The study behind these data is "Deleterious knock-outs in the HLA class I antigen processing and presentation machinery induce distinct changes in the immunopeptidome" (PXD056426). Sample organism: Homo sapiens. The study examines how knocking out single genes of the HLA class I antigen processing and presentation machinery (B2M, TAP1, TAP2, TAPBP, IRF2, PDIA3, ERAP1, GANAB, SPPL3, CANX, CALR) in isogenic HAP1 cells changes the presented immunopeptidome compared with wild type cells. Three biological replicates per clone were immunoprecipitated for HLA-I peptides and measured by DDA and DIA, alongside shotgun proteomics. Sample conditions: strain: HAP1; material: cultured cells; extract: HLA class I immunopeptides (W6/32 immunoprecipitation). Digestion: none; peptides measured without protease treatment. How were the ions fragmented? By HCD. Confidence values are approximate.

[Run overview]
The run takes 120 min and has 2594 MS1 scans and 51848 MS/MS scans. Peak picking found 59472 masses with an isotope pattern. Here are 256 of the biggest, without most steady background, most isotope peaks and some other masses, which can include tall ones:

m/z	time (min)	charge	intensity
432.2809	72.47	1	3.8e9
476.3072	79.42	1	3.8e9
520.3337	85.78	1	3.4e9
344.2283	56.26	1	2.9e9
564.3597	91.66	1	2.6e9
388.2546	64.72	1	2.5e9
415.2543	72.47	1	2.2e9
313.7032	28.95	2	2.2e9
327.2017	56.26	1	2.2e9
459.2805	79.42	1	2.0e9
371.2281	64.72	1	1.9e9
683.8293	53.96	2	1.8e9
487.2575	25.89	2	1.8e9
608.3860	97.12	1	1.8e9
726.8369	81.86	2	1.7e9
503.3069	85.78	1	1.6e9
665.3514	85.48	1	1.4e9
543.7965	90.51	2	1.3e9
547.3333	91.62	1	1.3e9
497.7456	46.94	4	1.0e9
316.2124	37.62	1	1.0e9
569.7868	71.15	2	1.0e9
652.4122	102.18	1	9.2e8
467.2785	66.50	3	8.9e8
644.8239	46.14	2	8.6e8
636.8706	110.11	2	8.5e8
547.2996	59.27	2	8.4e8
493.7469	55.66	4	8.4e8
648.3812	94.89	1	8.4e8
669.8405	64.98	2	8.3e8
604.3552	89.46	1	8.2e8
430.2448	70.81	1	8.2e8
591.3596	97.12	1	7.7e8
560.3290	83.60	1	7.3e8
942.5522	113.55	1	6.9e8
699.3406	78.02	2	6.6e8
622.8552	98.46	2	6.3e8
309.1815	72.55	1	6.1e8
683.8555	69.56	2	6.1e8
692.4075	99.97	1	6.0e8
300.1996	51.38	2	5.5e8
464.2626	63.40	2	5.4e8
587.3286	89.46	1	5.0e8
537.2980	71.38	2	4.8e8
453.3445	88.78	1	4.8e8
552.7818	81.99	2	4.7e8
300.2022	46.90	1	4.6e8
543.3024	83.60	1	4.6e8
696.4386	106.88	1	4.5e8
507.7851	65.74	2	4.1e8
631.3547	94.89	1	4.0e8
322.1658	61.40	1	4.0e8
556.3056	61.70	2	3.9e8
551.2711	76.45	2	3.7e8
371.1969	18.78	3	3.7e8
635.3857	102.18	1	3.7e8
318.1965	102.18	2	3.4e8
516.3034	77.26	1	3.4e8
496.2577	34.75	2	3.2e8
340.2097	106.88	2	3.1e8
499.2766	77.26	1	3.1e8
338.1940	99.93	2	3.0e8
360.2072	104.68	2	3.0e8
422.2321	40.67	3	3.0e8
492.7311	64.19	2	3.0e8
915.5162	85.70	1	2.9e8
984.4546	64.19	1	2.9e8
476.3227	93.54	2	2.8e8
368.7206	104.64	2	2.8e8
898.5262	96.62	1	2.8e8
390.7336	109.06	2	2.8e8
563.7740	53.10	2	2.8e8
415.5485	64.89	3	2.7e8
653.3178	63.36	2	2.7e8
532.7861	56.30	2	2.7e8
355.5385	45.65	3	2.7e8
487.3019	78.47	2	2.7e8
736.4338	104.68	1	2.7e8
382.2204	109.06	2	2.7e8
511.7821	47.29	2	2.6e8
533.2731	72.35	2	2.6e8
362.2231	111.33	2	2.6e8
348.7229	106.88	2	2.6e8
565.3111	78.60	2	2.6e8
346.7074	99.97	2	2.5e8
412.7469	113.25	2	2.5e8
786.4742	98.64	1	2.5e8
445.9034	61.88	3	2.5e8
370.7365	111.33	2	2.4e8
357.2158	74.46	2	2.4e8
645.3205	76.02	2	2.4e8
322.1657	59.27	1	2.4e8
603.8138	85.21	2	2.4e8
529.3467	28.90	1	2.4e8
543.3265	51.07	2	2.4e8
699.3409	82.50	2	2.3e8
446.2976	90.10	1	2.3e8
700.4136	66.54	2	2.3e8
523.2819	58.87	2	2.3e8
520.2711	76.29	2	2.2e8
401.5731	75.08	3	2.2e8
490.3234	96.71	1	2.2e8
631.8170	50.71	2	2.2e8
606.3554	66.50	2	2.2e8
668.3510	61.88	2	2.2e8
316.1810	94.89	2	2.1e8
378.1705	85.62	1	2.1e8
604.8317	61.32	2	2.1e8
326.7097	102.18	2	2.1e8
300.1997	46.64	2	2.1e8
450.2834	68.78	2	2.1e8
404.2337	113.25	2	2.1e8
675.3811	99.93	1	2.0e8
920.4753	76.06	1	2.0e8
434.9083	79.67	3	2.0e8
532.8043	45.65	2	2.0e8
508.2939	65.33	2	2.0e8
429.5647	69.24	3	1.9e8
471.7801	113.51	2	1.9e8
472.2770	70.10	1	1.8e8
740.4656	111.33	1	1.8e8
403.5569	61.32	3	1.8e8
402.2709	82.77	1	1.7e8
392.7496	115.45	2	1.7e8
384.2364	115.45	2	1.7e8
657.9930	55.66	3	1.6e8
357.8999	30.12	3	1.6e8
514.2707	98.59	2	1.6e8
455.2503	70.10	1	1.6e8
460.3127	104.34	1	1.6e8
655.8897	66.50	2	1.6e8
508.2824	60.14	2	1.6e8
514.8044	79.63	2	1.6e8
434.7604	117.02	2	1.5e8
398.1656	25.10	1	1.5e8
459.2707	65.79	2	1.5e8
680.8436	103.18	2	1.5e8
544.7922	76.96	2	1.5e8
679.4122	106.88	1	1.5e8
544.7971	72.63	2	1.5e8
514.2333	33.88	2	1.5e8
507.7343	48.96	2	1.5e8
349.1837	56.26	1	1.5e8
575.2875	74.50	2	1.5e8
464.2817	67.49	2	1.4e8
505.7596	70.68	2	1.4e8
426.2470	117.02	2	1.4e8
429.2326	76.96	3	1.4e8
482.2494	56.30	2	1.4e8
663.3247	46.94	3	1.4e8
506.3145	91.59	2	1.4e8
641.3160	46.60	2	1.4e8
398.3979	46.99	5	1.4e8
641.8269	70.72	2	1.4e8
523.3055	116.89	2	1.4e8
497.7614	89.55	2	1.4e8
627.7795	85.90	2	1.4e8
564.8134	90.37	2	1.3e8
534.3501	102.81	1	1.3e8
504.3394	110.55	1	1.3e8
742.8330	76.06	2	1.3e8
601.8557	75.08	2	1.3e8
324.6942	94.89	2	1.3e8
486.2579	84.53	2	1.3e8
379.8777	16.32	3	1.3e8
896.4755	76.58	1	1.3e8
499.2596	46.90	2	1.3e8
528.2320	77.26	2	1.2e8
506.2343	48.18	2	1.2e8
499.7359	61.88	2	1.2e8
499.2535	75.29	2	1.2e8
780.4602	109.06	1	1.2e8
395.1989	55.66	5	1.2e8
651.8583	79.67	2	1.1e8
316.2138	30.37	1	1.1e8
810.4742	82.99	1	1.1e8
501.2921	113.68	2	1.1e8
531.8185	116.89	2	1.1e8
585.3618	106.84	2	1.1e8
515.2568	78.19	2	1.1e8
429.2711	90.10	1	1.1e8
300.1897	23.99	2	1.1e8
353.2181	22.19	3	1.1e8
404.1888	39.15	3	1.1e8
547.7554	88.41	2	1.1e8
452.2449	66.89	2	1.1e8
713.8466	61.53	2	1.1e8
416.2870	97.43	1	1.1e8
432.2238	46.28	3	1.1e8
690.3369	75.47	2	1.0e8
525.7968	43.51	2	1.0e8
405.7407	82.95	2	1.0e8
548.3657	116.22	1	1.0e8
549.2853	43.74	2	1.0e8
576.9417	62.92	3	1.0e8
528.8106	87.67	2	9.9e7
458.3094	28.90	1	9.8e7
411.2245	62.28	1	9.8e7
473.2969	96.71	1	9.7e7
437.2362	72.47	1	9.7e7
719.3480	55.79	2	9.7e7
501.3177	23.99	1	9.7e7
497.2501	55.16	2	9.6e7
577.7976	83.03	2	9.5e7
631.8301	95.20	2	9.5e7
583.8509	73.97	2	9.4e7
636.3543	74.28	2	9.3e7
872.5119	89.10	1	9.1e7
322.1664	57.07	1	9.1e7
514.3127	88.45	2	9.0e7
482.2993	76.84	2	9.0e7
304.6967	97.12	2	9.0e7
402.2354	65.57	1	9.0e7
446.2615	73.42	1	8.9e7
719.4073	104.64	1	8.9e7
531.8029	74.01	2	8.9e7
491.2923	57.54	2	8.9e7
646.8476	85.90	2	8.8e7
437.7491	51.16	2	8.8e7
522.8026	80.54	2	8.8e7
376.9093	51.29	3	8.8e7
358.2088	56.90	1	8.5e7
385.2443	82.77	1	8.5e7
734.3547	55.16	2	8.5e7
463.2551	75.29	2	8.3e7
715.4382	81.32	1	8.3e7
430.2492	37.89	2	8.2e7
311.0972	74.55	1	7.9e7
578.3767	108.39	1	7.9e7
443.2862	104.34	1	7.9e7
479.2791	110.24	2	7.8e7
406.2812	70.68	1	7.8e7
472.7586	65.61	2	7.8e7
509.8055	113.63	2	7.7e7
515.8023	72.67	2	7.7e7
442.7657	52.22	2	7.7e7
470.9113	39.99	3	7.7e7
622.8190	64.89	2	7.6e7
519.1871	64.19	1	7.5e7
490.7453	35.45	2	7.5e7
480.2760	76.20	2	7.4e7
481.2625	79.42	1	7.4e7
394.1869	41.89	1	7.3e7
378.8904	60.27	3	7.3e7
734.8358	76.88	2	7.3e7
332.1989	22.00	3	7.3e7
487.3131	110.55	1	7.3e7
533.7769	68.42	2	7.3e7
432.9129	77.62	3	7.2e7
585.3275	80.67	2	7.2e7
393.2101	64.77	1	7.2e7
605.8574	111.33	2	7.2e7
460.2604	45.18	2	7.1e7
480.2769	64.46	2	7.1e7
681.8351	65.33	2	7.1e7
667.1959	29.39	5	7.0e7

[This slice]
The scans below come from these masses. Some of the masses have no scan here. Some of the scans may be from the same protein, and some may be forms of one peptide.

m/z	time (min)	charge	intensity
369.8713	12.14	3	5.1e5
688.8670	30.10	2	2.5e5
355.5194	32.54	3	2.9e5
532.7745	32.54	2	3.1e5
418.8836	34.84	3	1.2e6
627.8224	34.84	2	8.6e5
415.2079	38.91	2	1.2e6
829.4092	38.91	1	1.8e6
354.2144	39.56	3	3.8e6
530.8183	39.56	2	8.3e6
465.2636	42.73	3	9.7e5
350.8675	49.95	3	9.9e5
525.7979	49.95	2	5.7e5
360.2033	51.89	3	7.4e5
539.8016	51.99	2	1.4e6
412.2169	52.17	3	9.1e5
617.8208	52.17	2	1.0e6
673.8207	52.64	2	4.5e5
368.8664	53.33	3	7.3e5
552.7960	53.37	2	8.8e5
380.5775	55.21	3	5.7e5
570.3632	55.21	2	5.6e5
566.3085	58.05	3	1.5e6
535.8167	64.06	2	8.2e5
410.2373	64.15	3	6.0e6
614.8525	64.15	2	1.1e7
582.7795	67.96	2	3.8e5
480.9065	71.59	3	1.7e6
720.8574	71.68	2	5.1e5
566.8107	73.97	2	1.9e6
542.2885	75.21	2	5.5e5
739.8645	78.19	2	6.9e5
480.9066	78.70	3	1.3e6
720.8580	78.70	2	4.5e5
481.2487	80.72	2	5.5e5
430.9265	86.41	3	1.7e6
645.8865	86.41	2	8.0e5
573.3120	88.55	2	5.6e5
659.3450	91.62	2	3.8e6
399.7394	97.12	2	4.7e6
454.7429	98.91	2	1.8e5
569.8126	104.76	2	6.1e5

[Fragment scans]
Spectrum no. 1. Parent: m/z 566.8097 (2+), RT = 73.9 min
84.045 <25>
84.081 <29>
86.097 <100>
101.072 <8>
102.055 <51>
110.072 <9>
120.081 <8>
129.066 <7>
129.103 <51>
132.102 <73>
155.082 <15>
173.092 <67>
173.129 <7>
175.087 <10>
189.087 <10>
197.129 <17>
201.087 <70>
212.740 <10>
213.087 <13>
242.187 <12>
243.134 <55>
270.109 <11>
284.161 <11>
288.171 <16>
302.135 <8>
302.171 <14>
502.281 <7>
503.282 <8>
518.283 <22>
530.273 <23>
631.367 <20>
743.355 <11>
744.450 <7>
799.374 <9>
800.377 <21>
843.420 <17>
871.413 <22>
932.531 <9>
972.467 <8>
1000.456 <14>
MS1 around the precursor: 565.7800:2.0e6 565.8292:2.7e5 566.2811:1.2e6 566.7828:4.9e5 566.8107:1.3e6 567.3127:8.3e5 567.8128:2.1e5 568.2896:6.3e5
Fragment matches: 84.045 imm(E-18), 84.081 imm(K-17), 86.097 imm(L/I), 102.055 imm(E), 132.102 y1, 173.092 a2, 189.087 TS internal, 201.087 b2, 242.187 LK internal, 243.134 y2-18, 284.161 TSL-18 internal, 302.135 b3, 302.171 TSL internal, 518.283 y4, 631.367 y5, 744.450 y6, 932.531 y8
Rank 1: AETSLLKEEL, 98%

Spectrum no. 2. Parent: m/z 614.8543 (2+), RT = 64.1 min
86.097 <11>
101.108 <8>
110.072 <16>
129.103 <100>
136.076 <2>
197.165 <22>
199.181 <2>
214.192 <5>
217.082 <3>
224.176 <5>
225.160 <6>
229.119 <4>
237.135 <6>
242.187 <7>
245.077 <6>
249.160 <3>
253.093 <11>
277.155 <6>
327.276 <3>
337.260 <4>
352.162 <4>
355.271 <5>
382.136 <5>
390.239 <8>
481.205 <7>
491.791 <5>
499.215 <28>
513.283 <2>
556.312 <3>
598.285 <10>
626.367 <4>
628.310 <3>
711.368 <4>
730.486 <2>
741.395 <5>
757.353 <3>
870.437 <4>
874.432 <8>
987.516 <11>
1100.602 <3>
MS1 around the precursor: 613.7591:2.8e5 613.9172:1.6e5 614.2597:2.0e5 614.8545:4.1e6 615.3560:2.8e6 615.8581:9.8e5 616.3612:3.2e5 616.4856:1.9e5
Fragment matches: 86.097 imm(L/I), 101.108 a1, 110.072 imm(H), 136.076 imm(Y), 214.192 a2, 217.082 DE-28 internal, 224.176 b2-18, 225.160 b2-17, 229.119 y2-18, 237.135 VH internal, 242.187 b2, 245.077 DE internal, 249.160 IY-28 internal, 253.093 HD internal, 277.155 IY internal, 327.276 a3, 337.260 b3-18, 352.162 VHD internal, 355.271 b3, 382.136 HDE internal, 390.239 IIY internal, 481.205 y4-18, 491.791 b8^2, 499.215 y4, 513.283 YIVH internal, 556.312 b9^2, 598.285 y5, 711.368 y6, 730.486 b6, 874.432 y7, 987.516 y8, 1100.602 y9
Rank 1: KIIYIVHDEV, 99%

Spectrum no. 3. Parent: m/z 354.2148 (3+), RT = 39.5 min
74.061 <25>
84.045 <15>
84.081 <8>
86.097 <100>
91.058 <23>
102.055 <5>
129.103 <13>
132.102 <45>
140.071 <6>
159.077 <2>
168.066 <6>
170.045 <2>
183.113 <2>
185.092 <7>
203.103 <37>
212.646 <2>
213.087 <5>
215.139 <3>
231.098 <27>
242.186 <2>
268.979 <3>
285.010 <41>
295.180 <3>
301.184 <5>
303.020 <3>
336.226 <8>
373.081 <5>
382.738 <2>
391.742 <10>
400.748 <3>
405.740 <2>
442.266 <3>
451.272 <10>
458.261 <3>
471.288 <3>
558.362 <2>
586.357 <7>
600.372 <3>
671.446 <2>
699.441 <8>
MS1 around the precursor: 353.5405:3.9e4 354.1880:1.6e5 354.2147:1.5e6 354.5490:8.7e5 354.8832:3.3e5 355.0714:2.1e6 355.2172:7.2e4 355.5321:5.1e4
Fragment matches: 74.061 a1, 84.045 imm(E-18), 84.081 imm(K-17), 86.097 imm(L/I), 102.055 imm(E), 132.102 y1, 203.103 a2, 213.087 b2-18, 231.098 b2, 242.186 IK internal, 295.180 y5^2, 458.261 KTEV internal, 471.288 y8-18^2, 600.372 b5, 699.441 y6-18
Rank 1: TEIKKTEVL, 99%

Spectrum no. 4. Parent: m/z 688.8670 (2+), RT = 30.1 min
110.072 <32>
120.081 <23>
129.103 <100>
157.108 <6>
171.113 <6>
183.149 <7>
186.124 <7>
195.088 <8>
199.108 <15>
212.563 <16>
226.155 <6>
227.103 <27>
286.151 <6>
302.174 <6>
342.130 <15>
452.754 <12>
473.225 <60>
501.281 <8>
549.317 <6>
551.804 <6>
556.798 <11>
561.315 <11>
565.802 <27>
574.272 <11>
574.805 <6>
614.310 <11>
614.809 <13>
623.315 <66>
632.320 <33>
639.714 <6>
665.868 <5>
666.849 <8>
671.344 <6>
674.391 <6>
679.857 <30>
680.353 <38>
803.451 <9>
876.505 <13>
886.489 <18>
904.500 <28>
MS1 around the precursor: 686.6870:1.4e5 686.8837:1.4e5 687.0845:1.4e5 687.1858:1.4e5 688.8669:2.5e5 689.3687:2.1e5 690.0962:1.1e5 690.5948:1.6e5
Fragment matches: 120.081 imm(F), 171.113 TP-28 internal, 199.108 TP internal, 227.103 PE internal, 286.151 b2, 342.130 PED internal, 452.754 b7^2, 473.225 y4, 501.281 b8^2, 556.798 b9-18^2, 561.315 b4, 565.802 b9^2, 574.272 y5, 614.310 b10-18^2, 614.809 b10-18^2 isotope, 623.315 b10^2, 679.857 precursor-18^2, 680.353 precursor-17^2, 803.451 b6, 876.505 a7, 886.489 b7-18, 904.500 b7
Rank 1: REFKKNTPEDL, 99%

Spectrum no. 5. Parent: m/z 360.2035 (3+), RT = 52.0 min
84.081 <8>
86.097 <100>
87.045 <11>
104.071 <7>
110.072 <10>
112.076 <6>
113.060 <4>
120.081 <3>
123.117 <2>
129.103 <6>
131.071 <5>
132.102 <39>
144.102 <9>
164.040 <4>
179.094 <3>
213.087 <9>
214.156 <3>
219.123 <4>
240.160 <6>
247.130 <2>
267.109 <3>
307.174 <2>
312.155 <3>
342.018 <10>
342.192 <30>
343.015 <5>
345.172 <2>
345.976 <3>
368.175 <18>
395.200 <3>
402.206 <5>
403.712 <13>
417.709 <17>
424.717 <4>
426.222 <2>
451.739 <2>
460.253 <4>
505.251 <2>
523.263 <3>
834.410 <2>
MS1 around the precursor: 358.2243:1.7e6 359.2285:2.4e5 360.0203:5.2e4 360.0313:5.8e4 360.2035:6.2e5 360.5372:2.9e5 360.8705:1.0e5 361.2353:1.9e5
Fragment matches: 84.081 imm(K-17), 86.097 imm(L/I), 110.072 imm(H), 132.102 y1, 213.087 PD internal, 267.109 b2, 312.155 PDV internal, 368.175 b6^2, 395.200 b3, 417.709 b7^2, 505.251 b4-18, 523.263 b4, 834.410 b7
Rank 1: HEKQPDVIL, 99%

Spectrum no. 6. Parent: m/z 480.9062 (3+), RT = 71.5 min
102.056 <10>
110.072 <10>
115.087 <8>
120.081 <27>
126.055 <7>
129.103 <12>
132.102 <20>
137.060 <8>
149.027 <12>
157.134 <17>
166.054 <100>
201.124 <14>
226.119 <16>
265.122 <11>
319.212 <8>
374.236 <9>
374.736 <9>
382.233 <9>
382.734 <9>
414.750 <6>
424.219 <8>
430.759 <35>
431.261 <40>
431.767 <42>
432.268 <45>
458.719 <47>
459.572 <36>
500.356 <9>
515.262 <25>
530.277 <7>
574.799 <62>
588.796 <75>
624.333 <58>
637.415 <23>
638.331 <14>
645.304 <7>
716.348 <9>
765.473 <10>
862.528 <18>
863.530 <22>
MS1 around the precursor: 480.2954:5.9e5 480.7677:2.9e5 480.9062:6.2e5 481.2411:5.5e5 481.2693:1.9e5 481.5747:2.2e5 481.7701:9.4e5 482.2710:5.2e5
Fragment matches: 102.056 imm(E), 120.081 imm(F), 166.054 y1, 201.124 y2-64, 265.122 y2, 458.719 b7^2, 459.572 precursor-64^3, 515.262 b8^2, 530.277 b4, 588.796 b9^2, 638.331 b10^2, 645.304 b5
Rank 1: RMLEDRDLFVM(+15.99), 99%

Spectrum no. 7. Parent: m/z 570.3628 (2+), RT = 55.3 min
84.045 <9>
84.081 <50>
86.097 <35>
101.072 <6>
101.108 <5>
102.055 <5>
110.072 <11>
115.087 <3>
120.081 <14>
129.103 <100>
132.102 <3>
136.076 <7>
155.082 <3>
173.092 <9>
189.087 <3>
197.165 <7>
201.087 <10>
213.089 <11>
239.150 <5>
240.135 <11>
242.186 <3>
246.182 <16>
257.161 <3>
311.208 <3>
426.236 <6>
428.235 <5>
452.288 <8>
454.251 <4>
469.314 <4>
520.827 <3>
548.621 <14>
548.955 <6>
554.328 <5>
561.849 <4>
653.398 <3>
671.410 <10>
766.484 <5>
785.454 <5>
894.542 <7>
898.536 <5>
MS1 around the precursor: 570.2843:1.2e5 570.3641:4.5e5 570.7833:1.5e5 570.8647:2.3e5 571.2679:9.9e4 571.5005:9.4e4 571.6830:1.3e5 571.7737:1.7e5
Fragment matches: 84.045 imm(Q-17), 84.081 imm(K-17), 86.097 imm(L/I), 101.072 imm(Q), 101.108 a1, 242.186 b2, 246.182 y2, 426.236 PSLQ internal, 452.288 b4-17, 469.314 b4, 554.328 PSLQK internal, 561.849 precursor-17^2, 653.398 b6, 671.410 y6, 766.484 b7, 785.454 y7, 894.542 b8, 898.536 y8
Rank 1: KLLNPSLQKV, 99%

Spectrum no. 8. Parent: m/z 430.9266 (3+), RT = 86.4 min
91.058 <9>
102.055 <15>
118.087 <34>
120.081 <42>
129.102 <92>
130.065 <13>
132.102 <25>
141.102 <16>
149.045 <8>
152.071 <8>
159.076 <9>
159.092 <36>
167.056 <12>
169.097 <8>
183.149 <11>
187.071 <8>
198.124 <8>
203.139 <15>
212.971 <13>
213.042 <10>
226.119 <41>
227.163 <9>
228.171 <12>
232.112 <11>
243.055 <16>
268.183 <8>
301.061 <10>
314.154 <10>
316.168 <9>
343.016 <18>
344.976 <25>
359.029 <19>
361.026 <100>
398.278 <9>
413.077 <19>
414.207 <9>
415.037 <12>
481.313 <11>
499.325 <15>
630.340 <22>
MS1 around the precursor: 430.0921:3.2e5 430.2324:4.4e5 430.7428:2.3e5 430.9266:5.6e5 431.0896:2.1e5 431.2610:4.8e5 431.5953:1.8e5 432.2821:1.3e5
Fragment matches: 118.087 y1, 120.081 imm(F), 159.092 imm(W), 228.171 b2, 398.278 b4, 481.313 b5-18, 499.325 b5
Rank 1: KVLGTVKWFNV, 90%

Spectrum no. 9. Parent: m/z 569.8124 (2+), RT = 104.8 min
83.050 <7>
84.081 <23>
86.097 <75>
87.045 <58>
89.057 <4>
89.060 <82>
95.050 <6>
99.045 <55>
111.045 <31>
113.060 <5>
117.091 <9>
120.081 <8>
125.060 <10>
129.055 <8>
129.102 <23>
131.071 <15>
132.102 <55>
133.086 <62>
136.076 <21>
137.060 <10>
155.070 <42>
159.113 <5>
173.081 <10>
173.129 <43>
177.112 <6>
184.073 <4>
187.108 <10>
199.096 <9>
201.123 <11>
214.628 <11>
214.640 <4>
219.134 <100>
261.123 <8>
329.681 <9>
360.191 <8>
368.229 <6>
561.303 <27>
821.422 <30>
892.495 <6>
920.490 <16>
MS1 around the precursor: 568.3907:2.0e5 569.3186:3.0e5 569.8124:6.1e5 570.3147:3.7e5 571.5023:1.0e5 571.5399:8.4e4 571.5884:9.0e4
Fragment matches: 84.081 imm(K-17), 86.097 imm(L/I), 120.081 imm(F), 132.102 y1, 136.076 imm(Y), 201.123 y2-18, 219.134 y2, 329.681 b6^2, 360.191 PYV internal, 561.303 b5, 821.422 b7, 892.495 a8, 920.490 b8
Rank 1: KLGDFPYVSI, 95%

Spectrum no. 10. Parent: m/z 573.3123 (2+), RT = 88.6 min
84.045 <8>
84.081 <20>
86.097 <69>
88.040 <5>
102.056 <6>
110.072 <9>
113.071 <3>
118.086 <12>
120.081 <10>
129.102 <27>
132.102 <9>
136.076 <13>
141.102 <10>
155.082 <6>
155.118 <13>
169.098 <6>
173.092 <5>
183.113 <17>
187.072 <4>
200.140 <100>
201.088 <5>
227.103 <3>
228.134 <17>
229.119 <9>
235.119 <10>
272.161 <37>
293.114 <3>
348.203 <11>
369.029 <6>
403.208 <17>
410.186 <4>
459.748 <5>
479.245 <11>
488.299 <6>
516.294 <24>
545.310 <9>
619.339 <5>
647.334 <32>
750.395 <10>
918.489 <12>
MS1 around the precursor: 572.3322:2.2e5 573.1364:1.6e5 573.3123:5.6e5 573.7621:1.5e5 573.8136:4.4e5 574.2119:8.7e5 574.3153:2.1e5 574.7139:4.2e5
Fragment matches: 86.097 imm(L/I), 110.072 imm(H), 118.086 y1, 141.102 PA-28 internal, 155.082 PG internal, 169.098 PA internal, 200.140 a2, 228.134 b2, 235.119 PH internal, 272.161 y3, 348.203 PHI internal, 403.208 PAPH internal, 459.748 y9^2, 479.245 PHIM internal, 516.294 PAPHI internal, 647.334 PAPHIM internal, 750.395 y7, 918.489 y9
Rank 1: NLPAPHIMPGV, 99%

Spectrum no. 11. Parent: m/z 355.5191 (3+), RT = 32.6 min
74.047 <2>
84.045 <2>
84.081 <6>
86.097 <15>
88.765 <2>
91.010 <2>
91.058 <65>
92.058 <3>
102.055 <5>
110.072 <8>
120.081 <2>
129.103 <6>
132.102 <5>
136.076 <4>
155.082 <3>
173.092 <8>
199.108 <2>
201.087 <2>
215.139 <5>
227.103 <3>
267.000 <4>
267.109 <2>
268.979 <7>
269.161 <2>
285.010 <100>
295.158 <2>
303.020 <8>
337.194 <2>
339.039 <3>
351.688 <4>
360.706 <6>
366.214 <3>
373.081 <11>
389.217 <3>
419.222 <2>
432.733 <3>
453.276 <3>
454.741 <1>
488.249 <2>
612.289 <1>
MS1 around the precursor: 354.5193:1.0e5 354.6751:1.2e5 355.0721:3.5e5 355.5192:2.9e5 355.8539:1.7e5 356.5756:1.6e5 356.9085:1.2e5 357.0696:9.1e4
Fragment matches: 84.045 imm(E-18), 84.081 imm(K-17), 86.097 imm(L/I), 102.055 imm(E), 110.072 imm(H), 132.102 y1, 173.092 a2, 201.087 b2, 269.161 y2, 360.706 y6^2, 366.214 y3, 389.217 y7^2, 432.733 y8^2, 488.249 y9-18^2
Rank 1: AESGPEKPHL, 99%

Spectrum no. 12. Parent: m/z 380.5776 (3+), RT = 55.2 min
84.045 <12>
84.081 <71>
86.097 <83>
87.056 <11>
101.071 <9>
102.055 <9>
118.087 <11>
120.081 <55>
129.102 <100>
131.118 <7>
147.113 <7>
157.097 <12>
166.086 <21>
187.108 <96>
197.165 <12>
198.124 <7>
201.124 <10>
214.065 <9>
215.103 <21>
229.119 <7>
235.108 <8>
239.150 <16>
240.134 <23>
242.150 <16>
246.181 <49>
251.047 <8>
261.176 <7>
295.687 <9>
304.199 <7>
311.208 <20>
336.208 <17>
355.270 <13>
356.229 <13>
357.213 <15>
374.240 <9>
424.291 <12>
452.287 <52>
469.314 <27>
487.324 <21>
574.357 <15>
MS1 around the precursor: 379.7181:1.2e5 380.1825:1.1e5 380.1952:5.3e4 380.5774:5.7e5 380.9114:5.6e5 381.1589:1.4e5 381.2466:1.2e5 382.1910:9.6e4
Fragment matches: 84.045 imm(Q-17), 84.081 imm(K-17), 86.097 imm(L/I), 87.056 imm(N), 101.071 imm(Q), 118.087 y1, 246.181 y2, 336.208 y6^2, 355.270 b3, 356.229 y3-18, 357.213 y3-17, 374.240 y3, 452.287 b4-17, 469.314 b4, 487.324 y4, 574.357 y5
Rank 1: KLLNPSLQKV, 99%

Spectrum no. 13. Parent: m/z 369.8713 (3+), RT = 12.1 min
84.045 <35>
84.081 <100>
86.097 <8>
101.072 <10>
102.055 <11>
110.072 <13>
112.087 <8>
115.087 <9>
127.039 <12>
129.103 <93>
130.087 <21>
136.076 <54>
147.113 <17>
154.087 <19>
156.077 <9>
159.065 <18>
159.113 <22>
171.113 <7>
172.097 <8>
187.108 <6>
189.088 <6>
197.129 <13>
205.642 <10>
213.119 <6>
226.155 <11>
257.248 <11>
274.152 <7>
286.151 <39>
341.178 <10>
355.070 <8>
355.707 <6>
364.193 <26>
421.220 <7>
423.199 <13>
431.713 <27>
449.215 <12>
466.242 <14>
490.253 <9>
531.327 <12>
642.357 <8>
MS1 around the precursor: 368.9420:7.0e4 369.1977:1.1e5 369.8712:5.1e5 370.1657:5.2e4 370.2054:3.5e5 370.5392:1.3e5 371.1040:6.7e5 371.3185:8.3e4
Fragment matches: 84.045 imm(E-18), 84.081 imm(K-17), 101.072 imm(Q), 102.055 imm(E), 112.087 imm(R-17), 129.103 y1-18, 130.087 y1-17, 136.076 imm(Y), 147.113 y1, 286.151 b2, 364.193 precursor-17^3, 421.220 a3, 423.199 b6-17^2, 431.713 b6^2, 449.215 b3, 531.327 y4, 642.357 y5-17
Rank 1: REYQERVK, 99%

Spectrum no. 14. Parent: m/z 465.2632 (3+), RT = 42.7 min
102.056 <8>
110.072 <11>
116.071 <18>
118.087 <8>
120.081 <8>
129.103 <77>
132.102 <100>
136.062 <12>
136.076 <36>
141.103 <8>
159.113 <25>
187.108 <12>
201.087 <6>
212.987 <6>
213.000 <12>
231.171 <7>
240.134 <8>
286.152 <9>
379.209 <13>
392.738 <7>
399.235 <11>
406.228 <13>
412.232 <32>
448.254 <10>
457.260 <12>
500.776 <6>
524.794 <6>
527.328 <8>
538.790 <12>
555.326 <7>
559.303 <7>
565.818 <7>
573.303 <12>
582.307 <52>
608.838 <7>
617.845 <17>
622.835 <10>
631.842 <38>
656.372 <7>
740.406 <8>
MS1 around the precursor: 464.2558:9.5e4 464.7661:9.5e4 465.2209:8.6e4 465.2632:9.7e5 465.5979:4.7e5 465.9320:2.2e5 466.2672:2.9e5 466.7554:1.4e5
Fragment matches: 102.056 imm(E), 132.102 y1, 136.076 imm(Y), 159.113 SV-28 internal, 187.108 SV internal, 231.171 y2, 286.152 b2, 392.738 b6^2, 399.235 b3, 448.254 b7-18^2, 457.260 b7^2, 527.328 b4, 538.790 b8^2, 573.303 b9-18^2, 582.307 b9^2, 622.835 b10-18^2, 631.842 b10^2, 656.372 b5
Rank 1: RELKEKEYSVL, 99%

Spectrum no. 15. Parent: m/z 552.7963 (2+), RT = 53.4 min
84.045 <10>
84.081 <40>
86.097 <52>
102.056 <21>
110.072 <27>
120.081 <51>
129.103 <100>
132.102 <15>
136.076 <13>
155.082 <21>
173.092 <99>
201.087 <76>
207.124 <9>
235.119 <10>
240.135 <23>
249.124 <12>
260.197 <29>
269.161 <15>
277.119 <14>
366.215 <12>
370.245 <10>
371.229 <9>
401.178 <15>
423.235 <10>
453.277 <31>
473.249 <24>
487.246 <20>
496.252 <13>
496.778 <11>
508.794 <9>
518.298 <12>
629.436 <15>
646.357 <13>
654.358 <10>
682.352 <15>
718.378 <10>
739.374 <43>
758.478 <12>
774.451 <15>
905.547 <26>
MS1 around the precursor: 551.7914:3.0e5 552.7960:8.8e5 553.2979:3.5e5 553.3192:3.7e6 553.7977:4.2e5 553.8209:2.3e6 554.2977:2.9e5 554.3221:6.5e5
Fragment matches: 84.045 imm(E-18), 86.097 imm(L/I), 102.056 imm(E), 110.072 imm(H), 132.102 y1, 269.161 y2, 366.215 y3, 401.178 b3, 423.235 y4, 487.246 b9^2, 654.358 a6, 682.352 b6, 739.374 b7
Rank 1: REDAPIGPHL, 99%

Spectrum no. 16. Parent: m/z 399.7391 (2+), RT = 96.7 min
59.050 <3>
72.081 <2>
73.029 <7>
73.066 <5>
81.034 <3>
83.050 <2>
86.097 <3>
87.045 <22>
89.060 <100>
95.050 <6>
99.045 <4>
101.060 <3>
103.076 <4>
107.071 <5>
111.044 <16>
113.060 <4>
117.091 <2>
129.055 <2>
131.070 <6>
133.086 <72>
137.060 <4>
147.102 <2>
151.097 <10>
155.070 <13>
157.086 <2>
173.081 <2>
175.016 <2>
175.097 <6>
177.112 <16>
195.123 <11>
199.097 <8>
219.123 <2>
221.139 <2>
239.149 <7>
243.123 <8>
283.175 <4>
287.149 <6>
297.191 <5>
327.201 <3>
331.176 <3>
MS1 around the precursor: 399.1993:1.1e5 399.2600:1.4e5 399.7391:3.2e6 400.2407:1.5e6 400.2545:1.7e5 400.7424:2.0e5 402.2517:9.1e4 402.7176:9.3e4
Fragment matches: none
Rank 1: no confident match

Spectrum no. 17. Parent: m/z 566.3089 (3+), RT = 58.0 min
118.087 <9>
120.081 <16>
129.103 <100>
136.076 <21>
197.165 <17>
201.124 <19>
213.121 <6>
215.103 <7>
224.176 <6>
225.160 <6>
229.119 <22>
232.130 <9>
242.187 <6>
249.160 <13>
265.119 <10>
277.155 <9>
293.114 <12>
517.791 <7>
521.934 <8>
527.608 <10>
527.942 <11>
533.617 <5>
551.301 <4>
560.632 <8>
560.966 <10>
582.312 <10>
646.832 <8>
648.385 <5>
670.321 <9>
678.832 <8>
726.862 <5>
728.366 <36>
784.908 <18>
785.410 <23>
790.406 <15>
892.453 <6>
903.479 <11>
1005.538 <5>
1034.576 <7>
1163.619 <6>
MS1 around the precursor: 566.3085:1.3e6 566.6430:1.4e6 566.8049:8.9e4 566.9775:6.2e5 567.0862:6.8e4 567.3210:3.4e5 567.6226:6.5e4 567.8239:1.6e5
Fragment matches: 118.087 y1, 120.081 imm(F), 136.076 imm(Y), 215.103 y2-17, 224.176 b2-18, 225.160 b2-17, 232.130 y2, 242.187 b2, 517.791 y9^2, 560.632 precursor-17^3, 560.966 precursor-17^3 isotope, 582.312 y10^2, 646.832 y11^2, 648.385 y5, 728.366 y12^2, 784.908 y13^2, 785.410 y13^2 isotope, 1034.576 y9, 1163.619 y10
Rank 1: KLYEEGSNKRLFNV, 99%

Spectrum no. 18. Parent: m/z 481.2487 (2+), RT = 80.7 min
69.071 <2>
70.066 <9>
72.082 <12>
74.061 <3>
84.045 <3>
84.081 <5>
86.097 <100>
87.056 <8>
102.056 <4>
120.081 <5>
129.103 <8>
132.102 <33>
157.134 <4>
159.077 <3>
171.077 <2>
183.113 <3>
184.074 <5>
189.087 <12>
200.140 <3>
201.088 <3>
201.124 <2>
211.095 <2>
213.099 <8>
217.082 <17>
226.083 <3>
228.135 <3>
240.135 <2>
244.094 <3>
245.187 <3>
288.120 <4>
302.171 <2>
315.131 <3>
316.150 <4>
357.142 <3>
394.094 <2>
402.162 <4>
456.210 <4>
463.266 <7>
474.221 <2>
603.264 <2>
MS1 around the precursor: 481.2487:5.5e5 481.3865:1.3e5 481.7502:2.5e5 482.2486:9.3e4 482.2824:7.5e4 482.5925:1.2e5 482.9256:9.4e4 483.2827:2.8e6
Fragment matches: 72.082 imm(V), 84.045 imm(E-18), 86.097 imm(L/I), 87.056 imm(N), 102.056 imm(E), 132.102 y1, 159.077 SA internal, 189.087 a2, 200.140 NI-28 internal, 201.088 AE internal, 217.082 b2, 226.083 EN-18 internal, 228.135 NI internal, 244.094 EN internal, 245.187 y2, 288.120 SAE internal, 315.131 AEN internal, 316.150 b3, 402.162 SAEN internal, 456.210 b5-18, 474.221 b5, 603.264 b6
Rank 1: SEVSAENIL, 90%; or SEKEENIL, 5%
Another sequence also explains some of the peaks.

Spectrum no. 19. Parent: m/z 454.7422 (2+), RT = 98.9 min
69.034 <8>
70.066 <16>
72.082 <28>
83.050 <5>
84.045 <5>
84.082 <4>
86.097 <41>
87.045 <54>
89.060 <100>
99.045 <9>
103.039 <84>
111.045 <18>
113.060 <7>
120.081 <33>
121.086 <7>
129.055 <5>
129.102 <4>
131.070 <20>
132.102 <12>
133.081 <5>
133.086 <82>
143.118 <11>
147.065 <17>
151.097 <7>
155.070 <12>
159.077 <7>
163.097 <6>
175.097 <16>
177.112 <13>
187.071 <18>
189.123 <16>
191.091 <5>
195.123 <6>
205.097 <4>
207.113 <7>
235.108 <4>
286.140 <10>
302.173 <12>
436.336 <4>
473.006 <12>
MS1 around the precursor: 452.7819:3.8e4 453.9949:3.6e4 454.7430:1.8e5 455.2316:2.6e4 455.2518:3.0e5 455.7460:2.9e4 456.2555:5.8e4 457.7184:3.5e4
Fragment matches: 72.082 imm(V), 84.045 imm(E-18), 86.097 imm(L/I), 120.081 imm(F), 121.086 imm(F) isotope, 132.102 y1, 159.077 a2, 187.071 b2, 189.123 y2, 286.140 b3
Rank 1: GEVVTSFGL, 90%

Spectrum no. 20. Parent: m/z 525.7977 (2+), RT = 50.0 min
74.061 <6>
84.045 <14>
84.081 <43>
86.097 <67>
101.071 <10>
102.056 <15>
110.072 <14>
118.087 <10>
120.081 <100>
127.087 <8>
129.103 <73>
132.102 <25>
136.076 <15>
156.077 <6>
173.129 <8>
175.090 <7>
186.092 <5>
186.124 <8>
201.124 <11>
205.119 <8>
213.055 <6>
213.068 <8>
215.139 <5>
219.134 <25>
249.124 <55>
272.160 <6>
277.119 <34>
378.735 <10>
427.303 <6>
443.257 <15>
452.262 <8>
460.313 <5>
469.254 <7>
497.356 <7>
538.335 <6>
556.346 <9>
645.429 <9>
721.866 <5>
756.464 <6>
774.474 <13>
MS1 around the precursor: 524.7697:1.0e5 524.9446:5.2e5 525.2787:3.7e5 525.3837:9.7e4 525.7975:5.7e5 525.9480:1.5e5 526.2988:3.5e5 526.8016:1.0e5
Fragment matches: 84.045 imm(E-18), 84.081 imm(K-17), 86.097 imm(L/I), 102.056 imm(E), 120.081 imm(F), 132.102 y1, 186.124 GK internal, 201.124 y2-18, 219.134 y2, 249.124 a2, 277.119 b2, 378.735 y7-18^2, 427.303 GKKI internal, 443.257 y8-18^2, 452.262 y8^2, 460.313 y4, 645.429 y6, 756.464 y7-18, 774.474 y7
Rank 1: FEEGKKISL, 98%

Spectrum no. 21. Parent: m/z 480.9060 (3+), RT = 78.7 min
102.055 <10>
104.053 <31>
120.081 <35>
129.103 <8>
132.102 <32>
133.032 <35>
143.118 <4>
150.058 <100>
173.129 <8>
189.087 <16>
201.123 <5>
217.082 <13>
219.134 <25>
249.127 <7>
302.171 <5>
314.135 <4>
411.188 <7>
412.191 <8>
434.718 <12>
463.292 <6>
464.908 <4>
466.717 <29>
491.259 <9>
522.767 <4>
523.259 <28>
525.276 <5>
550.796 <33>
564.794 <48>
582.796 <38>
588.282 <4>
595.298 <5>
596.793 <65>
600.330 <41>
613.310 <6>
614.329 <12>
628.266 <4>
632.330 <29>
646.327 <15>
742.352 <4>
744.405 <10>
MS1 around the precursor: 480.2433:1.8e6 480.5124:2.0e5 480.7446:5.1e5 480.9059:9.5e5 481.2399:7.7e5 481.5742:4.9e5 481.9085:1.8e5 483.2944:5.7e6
Fragment matches: 102.055 imm(E), 104.053 imm(M), 120.081 imm(F), 150.058 y1, 249.127 y2, 466.717 b7^2, 523.259 b8^2, 588.282 b9-17^2, 596.793 b9^2, 646.327 b10^2
Rank 1: RM(+15.99)LEDRDLFVM, 90%

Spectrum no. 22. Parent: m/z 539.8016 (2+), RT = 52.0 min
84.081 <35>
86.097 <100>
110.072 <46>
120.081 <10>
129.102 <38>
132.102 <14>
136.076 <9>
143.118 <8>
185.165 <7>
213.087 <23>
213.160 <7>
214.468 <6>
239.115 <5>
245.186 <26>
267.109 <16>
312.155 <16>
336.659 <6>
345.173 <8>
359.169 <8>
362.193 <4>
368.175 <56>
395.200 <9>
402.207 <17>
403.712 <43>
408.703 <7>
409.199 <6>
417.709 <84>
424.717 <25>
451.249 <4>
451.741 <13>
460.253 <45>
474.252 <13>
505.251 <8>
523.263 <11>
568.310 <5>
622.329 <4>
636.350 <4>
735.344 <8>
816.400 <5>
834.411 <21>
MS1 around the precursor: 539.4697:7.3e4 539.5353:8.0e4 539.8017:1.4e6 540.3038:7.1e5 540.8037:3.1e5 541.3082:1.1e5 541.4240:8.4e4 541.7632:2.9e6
Same neutral mass as scan 5, at another charge and at about the same time. The peaks in common include that scan's b2, b3, b4, b6^2, b7, b7^2 and y1.
Fragment matches: 84.081 imm(K-17), 86.097 imm(L/I), 110.072 imm(H), 132.102 y1, 185.165 VI-28 internal, 213.087 PD internal, 213.160 VI internal, 239.115 a2, 245.186 y2, 267.109 b2, 312.155 PDV internal, 359.169 b6-18^2, 368.175 b6^2, 395.200 b3, 408.703 b7-18^2, 409.199 b7-17^2, 417.709 b7^2, 474.252 b8^2, 505.251 b4-18, 523.263 b4, 735.344 b6, 816.400 b7-18, 834.411 b7
Rank 1: HEKQPDVIL, 99%

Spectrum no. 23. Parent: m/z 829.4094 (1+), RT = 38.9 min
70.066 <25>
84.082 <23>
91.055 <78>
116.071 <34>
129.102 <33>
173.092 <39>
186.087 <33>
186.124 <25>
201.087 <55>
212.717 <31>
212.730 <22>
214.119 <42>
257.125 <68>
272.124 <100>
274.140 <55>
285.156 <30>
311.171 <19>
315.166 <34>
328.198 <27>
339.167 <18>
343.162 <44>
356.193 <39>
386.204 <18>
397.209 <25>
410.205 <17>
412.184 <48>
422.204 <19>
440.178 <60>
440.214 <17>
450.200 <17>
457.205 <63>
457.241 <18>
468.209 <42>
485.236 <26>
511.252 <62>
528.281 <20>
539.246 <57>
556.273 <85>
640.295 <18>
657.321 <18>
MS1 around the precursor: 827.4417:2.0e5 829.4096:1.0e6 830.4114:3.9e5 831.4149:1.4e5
Fragment matches: 70.066 imm(P), 116.071 y1, 173.092 y2, 186.087 AN internal, 186.124 NV-28 internal, 201.087 b2, 214.119 NV internal, 257.125 AAN internal, 272.124 b3, 274.140 y3, 285.156 ANV internal, 315.166 a4, 343.162 b4, 356.193 AANV internal, 386.204 ANVT internal, 440.178 b5-17, 457.205 b5, 528.281 a6, 539.246 b6-17, 556.273 b6, 640.295 b7-17, 657.321 b7
Rank 1: AEAANVTGP, 99%

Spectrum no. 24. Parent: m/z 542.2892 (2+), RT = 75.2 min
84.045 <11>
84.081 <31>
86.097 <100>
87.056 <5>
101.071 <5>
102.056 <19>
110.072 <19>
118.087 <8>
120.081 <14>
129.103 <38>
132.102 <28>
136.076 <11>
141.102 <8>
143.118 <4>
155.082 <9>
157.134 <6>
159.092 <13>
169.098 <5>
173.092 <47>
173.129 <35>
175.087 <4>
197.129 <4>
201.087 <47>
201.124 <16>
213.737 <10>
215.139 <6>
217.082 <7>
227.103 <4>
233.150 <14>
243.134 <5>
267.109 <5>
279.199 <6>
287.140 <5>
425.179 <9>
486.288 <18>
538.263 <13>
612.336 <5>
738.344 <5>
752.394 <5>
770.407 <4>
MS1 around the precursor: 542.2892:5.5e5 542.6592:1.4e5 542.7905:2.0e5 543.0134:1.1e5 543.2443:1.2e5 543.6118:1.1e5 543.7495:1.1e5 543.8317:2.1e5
Fragment matches: 84.045 imm(E-18), 86.097 imm(L/I), 102.056 imm(E), 110.072 imm(H), 132.102 y1, 173.092 a2, 173.129 IS-28 internal, 201.087 b2, 201.124 IS internal, 215.139 y2-18, 233.150 y2, 243.134 EI internal, 267.109 HE internal, 425.179 SAHE internal, 612.336 y5, 738.344 b7, 752.394 y7-18, 770.407 y7
Rank 1: AEISAHELTL, 99%

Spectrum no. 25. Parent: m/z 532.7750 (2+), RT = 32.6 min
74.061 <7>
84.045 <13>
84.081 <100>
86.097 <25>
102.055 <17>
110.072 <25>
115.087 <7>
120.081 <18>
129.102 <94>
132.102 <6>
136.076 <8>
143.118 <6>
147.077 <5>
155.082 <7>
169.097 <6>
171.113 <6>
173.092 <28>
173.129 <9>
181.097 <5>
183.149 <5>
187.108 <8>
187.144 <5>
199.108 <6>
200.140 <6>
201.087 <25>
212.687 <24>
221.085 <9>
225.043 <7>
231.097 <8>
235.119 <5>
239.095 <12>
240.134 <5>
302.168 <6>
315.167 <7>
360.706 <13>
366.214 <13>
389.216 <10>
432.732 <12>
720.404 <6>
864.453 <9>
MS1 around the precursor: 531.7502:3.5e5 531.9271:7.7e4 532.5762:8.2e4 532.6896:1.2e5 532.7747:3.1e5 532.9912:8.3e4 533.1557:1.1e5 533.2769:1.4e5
The same neutral mass as scan 11, at another charge and at about the same time. Shared peaks include that scan's b2, y1, y3, y6^2, y7^2 and y8^2.
Fragment matches: 84.045 imm(E-18), 84.081 imm(K-17), 86.097 imm(L/I), 102.055 imm(E), 110.072 imm(H), 132.102 y1, 173.092 a2, 201.087 b2, 360.706 y6^2, 366.214 y3, 389.216 y7^2, 432.732 y8^2, 720.404 y6, 864.453 y8
Rank 1: AESGPEKPHL, 99%

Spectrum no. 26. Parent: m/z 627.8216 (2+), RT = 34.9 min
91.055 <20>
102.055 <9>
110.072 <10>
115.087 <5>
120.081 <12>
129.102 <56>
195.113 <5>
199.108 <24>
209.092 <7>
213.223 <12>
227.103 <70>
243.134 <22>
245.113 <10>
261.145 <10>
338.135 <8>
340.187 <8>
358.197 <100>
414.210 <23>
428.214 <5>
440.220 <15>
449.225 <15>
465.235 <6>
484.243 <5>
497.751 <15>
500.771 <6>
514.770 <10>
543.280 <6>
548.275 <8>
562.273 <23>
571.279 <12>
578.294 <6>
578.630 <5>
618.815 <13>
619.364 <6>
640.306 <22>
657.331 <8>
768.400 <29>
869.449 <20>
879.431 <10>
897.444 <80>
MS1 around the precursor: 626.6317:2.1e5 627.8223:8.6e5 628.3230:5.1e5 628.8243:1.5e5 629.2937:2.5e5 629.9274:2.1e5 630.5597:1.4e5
Fragment matches: 102.055 imm(E), 199.108 PE-28 internal, 209.092 PE-18 internal, 227.103 PE internal, 243.134 y2-18, 261.145 y2, 340.187 y3-18, 358.197 y3, 414.210 b3, 440.220 b7-18^2, 449.225 b7^2, 484.243 PEKE internal, 497.751 b8^2, 562.273 b9^2, 618.815 precursor-18^2, 640.306 b5, 768.400 b6, 869.449 a7, 879.431 b7-18, 897.444 b7
Rank 1: REQPEKEPEL, 99%

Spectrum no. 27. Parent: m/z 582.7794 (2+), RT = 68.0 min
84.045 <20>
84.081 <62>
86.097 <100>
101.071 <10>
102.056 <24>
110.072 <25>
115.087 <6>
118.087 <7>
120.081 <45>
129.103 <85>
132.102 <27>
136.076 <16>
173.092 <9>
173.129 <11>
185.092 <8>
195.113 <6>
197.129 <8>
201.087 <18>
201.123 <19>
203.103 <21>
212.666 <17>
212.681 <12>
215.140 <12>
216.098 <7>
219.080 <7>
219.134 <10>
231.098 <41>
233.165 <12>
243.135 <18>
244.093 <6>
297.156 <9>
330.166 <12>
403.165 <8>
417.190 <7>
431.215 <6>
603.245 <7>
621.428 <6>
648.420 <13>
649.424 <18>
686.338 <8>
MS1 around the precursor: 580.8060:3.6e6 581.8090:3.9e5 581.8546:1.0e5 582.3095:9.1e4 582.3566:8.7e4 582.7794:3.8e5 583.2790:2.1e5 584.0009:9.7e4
Fragment matches: 84.045 imm(E-18), 86.097 imm(L/I), 102.056 imm(E), 132.102 y1, 203.103 a2, 231.098 b2, 243.135 y2-18, 330.166 b3, 403.165 PSAM(+15.99) internal, 431.215 b4, 603.245 PSAM(+15.99)AE internal, 686.338 b7
Rank 1: TEVTPSAM(+15.99)AEL, 99%

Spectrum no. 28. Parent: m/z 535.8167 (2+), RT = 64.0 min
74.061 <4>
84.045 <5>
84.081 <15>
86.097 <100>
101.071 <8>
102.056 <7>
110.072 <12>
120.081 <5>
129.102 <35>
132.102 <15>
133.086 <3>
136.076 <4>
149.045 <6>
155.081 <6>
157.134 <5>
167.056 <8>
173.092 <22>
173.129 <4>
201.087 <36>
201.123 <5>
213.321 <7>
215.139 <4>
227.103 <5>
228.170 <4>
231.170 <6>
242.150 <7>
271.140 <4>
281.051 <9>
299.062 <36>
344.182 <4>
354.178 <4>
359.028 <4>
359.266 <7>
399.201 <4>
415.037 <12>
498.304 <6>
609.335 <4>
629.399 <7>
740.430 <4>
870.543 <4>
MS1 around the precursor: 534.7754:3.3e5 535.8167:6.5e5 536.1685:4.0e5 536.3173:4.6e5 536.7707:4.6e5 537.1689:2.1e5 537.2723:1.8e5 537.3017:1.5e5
Fragment matches: 84.045 imm(E-18), 84.081 imm(K-17), 86.097 imm(L/I), 101.071 imm(Q), 102.056 imm(E), 132.102 y1, 173.092 a2, 201.087 b2, 228.170 VK internal, 231.170 y2, 242.150 IQ internal, 271.140 GNV internal, 359.266 y3, 399.201 QGNV internal, 629.399 y6, 740.430 y7-17, 870.543 y8
Rank 1: AEIQGNVKVL, 99%

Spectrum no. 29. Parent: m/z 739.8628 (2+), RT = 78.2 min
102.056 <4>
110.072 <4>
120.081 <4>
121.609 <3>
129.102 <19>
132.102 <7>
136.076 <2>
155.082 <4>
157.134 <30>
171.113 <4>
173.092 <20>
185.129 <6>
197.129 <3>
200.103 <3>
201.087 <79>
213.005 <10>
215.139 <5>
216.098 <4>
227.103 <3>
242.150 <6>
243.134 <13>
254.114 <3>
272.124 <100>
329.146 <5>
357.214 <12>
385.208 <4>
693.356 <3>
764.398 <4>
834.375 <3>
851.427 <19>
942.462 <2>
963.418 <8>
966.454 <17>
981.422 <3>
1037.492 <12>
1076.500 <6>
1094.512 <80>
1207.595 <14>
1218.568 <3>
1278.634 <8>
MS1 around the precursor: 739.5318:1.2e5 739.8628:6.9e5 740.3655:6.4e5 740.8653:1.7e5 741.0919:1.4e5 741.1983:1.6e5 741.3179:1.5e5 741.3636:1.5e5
Fragment matches: 102.056 imm(E), 120.081 imm(F), 132.102 y1, 157.134 AI-28 internal, 171.113 IG internal, 173.092 a2, 185.129 AI internal, 201.087 b2, 242.150 AIG internal, 243.134 y2-18, 254.114 b3-18, 272.124 b3, 357.214 a4, 385.208 b4, 693.356 y5, 764.398 y6, 851.427 y7, 942.462 b10, 966.454 y8, 1037.492 y9, 1076.500 y10-18, 1094.512 y10, 1207.595 y11, 1218.568 b12, 1278.634 y12
Rank 1: AEAIGADSARFEEL, 99%

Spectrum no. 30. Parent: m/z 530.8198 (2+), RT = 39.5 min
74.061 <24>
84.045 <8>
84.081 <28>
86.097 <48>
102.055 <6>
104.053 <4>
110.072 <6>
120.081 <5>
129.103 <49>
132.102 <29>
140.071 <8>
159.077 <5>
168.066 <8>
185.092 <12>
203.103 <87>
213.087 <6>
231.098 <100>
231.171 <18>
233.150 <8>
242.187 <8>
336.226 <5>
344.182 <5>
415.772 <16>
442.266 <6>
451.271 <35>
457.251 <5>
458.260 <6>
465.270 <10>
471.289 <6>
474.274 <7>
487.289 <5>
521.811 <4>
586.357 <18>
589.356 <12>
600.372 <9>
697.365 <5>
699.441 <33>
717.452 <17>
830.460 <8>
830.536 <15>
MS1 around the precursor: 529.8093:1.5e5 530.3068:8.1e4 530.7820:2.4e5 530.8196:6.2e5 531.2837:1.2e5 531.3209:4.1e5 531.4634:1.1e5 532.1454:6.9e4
The same neutral mass as scan 3, at another charge and at about the same time. Shared peaks include scan 3's b2, b5 and y1.
Fragment matches: 74.061 a1, 84.045 imm(E-18), 84.081 imm(K-17), 86.097 imm(L/I), 102.055 imm(E), 132.102 y1, 203.103 a2, 213.087 b2-18, 231.098 b2, 231.171 y2, 242.187 IK internal, 344.182 b3, 415.772 y7^2, 458.260 KTEV internal, 465.270 b8^2, 471.289 y8-18^2, 487.289 KKTE internal, 521.811 precursor-18^2, 589.356 y5, 600.372 b5, 699.441 y6-18, 717.452 y6, 830.460 b7, 830.536 y7
Rank 1: TEIKKTEVL, 99%

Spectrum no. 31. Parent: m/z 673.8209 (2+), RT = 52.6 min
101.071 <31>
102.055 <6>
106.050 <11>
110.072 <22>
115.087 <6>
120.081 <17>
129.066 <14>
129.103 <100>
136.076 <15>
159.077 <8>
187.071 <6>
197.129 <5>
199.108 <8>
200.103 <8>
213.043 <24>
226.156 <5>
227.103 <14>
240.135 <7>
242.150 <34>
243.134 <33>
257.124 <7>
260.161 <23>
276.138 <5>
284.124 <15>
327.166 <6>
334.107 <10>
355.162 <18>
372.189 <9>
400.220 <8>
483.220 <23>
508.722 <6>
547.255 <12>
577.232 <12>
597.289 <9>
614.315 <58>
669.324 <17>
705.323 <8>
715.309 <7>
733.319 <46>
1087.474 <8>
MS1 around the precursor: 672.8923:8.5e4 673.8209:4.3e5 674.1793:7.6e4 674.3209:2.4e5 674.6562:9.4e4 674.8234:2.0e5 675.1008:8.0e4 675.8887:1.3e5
Fragment matches: 101.071 imm(Q), 102.055 imm(E), 159.077 a2, 187.071 b2, 242.150 y2-18, 243.134 y2-17, 257.124 GAQ internal, 260.161 y2, 284.124 PEG internal, 334.107 b3, 355.162 PEGA internal, 400.220 KDGV internal, 483.220 PEGAQ internal, 508.722 b10^2, 577.232 b5, 597.289 y6-17, 614.315 y6, 669.324 b7-64, 705.323 a7, 715.309 b7-18, 733.319 b7, 1087.474 b11
Rank 1: GEM(+15.99)KDGVPEGAQL, 99%

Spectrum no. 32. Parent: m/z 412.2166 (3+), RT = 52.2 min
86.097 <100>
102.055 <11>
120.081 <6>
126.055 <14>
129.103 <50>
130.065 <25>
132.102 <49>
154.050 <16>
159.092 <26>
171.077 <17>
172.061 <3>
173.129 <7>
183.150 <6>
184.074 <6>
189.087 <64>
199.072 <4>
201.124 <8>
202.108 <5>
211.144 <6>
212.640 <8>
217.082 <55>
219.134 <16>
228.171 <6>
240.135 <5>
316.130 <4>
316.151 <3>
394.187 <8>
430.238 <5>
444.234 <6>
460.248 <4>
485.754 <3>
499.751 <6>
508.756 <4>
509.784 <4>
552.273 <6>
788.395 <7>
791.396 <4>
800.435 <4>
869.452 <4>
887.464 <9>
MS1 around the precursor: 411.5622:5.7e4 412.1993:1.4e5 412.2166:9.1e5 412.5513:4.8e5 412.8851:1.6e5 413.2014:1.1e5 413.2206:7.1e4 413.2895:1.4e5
Fragment matches: 86.097 imm(L/I), 102.055 imm(E), 132.102 y1, 159.092 imm(W), 189.087 a2, 199.072 b2-18, 201.124 y2-18, 217.082 b2, 219.134 y2, 228.171 VK internal, 316.130 WE internal, 316.151 b3, 444.234 b7^2, 460.248 y7^2, 499.751 b8-18^2, 508.756 b8^2, 509.784 y8^2, 552.273 b9^2, 791.396 y6, 869.452 b7-18, 887.464 b7
Rank 1: SEVKEKWESL, 99%

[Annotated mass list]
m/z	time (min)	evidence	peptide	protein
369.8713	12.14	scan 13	REYQERVK	EIF3A
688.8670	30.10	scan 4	REFKKNTPEDL	CUX1
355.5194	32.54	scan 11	AESGPEKPHL	PIH1D1
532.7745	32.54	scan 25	AESGPEKPHL	PIH1D1
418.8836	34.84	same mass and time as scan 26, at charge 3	REQPEKEPEL	EIF3A
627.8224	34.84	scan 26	REQPEKEPEL	EIF3A
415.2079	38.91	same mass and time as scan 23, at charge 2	AEAANVTGP	YBX3 (or a close relative)
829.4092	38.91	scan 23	AEAANVTGP	YBX3 (or a close relative)
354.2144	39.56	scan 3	TEIKKTEVL	RUVBL1
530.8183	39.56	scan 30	TEIKKTEVL	RUVBL1
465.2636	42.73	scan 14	RELKEKEYSVL	UTRN
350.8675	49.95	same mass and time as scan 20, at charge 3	FEEGKKISL	GORASP2
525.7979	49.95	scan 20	FEEGKKISL	GORASP2
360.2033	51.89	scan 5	HEKQPDVIL	UTRN
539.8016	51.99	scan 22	HEKQPDVIL	UTRN
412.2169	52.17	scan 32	SEVKEKWESL	UTRN
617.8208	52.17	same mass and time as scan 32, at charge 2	SEVKEKWESL	UTRN
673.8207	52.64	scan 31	GEM(+15.99)KDGVPEGAQL	YBX3
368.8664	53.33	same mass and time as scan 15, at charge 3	REDAPIGPHL	EIF3A
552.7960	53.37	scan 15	REDAPIGPHL	EIF3A
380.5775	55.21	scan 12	KLLNPSLQKV	XPO5
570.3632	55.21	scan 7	KLLNPSLQKV	XPO5
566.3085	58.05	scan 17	KLYEEGSNKRLFNV	PSMA3
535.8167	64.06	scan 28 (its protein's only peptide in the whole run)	AEIQGNVKVL	TSGA10 (rests on one peptide)
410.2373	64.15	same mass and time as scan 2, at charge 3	KIIYIVHDEV	PSMA3
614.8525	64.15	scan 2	KIIYIVHDEV	PSMA3
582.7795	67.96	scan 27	TEVTPSAM(+15.99)AEL	XPO5
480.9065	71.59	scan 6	RMLEDRDLFVM(+15.99)	EIF3A
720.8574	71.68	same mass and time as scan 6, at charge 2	RMLEDRDLFVM(+15.99)	EIF3A
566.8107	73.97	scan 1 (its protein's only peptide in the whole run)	AETSLLKEEL	MTHFR (rests on one peptide)
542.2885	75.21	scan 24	AEISAHELTL	UTRN
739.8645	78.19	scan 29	AEAIGADSARFEEL	PIH1D1
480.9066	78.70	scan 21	RM(+15.99)LEDRDLFVM	EIF3A
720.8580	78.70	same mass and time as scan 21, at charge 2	RM(+15.99)LEDRDLFVM	EIF3A
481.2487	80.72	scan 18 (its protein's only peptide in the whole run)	SEVSAENIL	WASHC3 (rests on one peptide)
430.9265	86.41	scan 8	KVLGTVKWFNV	YBX3 (or a close relative)
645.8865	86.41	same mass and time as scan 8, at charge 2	KVLGTVKWFNV	YBX3 (or a close relative)
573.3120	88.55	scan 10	NLPAPHIMPGV	GORASP2
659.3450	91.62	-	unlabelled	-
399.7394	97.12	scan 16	unlabelled	-
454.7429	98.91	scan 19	GEVVTSFGL	POLA2
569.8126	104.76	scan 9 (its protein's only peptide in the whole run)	KLGDFPYVSI	UBXN7 (rests on one peptide)

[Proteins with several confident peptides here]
- Scans 2 and 17: 2 peptides of Proteasome subunit alpha type-3 (PSMA3, P25788). These scans cover residues 57-70 and 196-205 of its 255 residues.
- Scans 5, 14, 22, 24 and 32: 4 peptides of Utrophin (UTRN, P46939). These scans cover residues 1382-1391, 1928-1936, 2607-2617 and 2666-2675 of its 3433 residues.
- Scans 6, 13, 15, 21 and 26: 4 peptides of Eukaryotic translation initiation factor 3 subunit A (EIF3A, Q14152). These scans cover residues 415-424, 502-511, 752-762 and 842-849 of its 1382 residues.
- Scans 7, 12 and 27: 2 peptides of Exportin-5 (XPO5, Q9HAV4). These scans cover residues 1001-1011 and 1132-1141 of its 1204 residues.
- Scans 8, 23 and 31: 3 peptides of Y-box-binding protein 3 (YBX3, P16989). These scans cover residues 90-100, 152-160 and 265-277 of its 372 residues. 2 of the peptides could also come from a close relative.
- Scans 10 and 20: 2 peptides of Golgi reassembly-stacking protein 2 (GORASP2, Q9H8Y8). These scans cover residues 207-215 and 321-331 of its 452 residues.
- Scans 11, 25 and 29: 2 peptides of PIH1 domain-containing protein 1 (PIH1D1, Q9NWS0). These scans cover residues 14-27 and 201-210 of its 290 residues.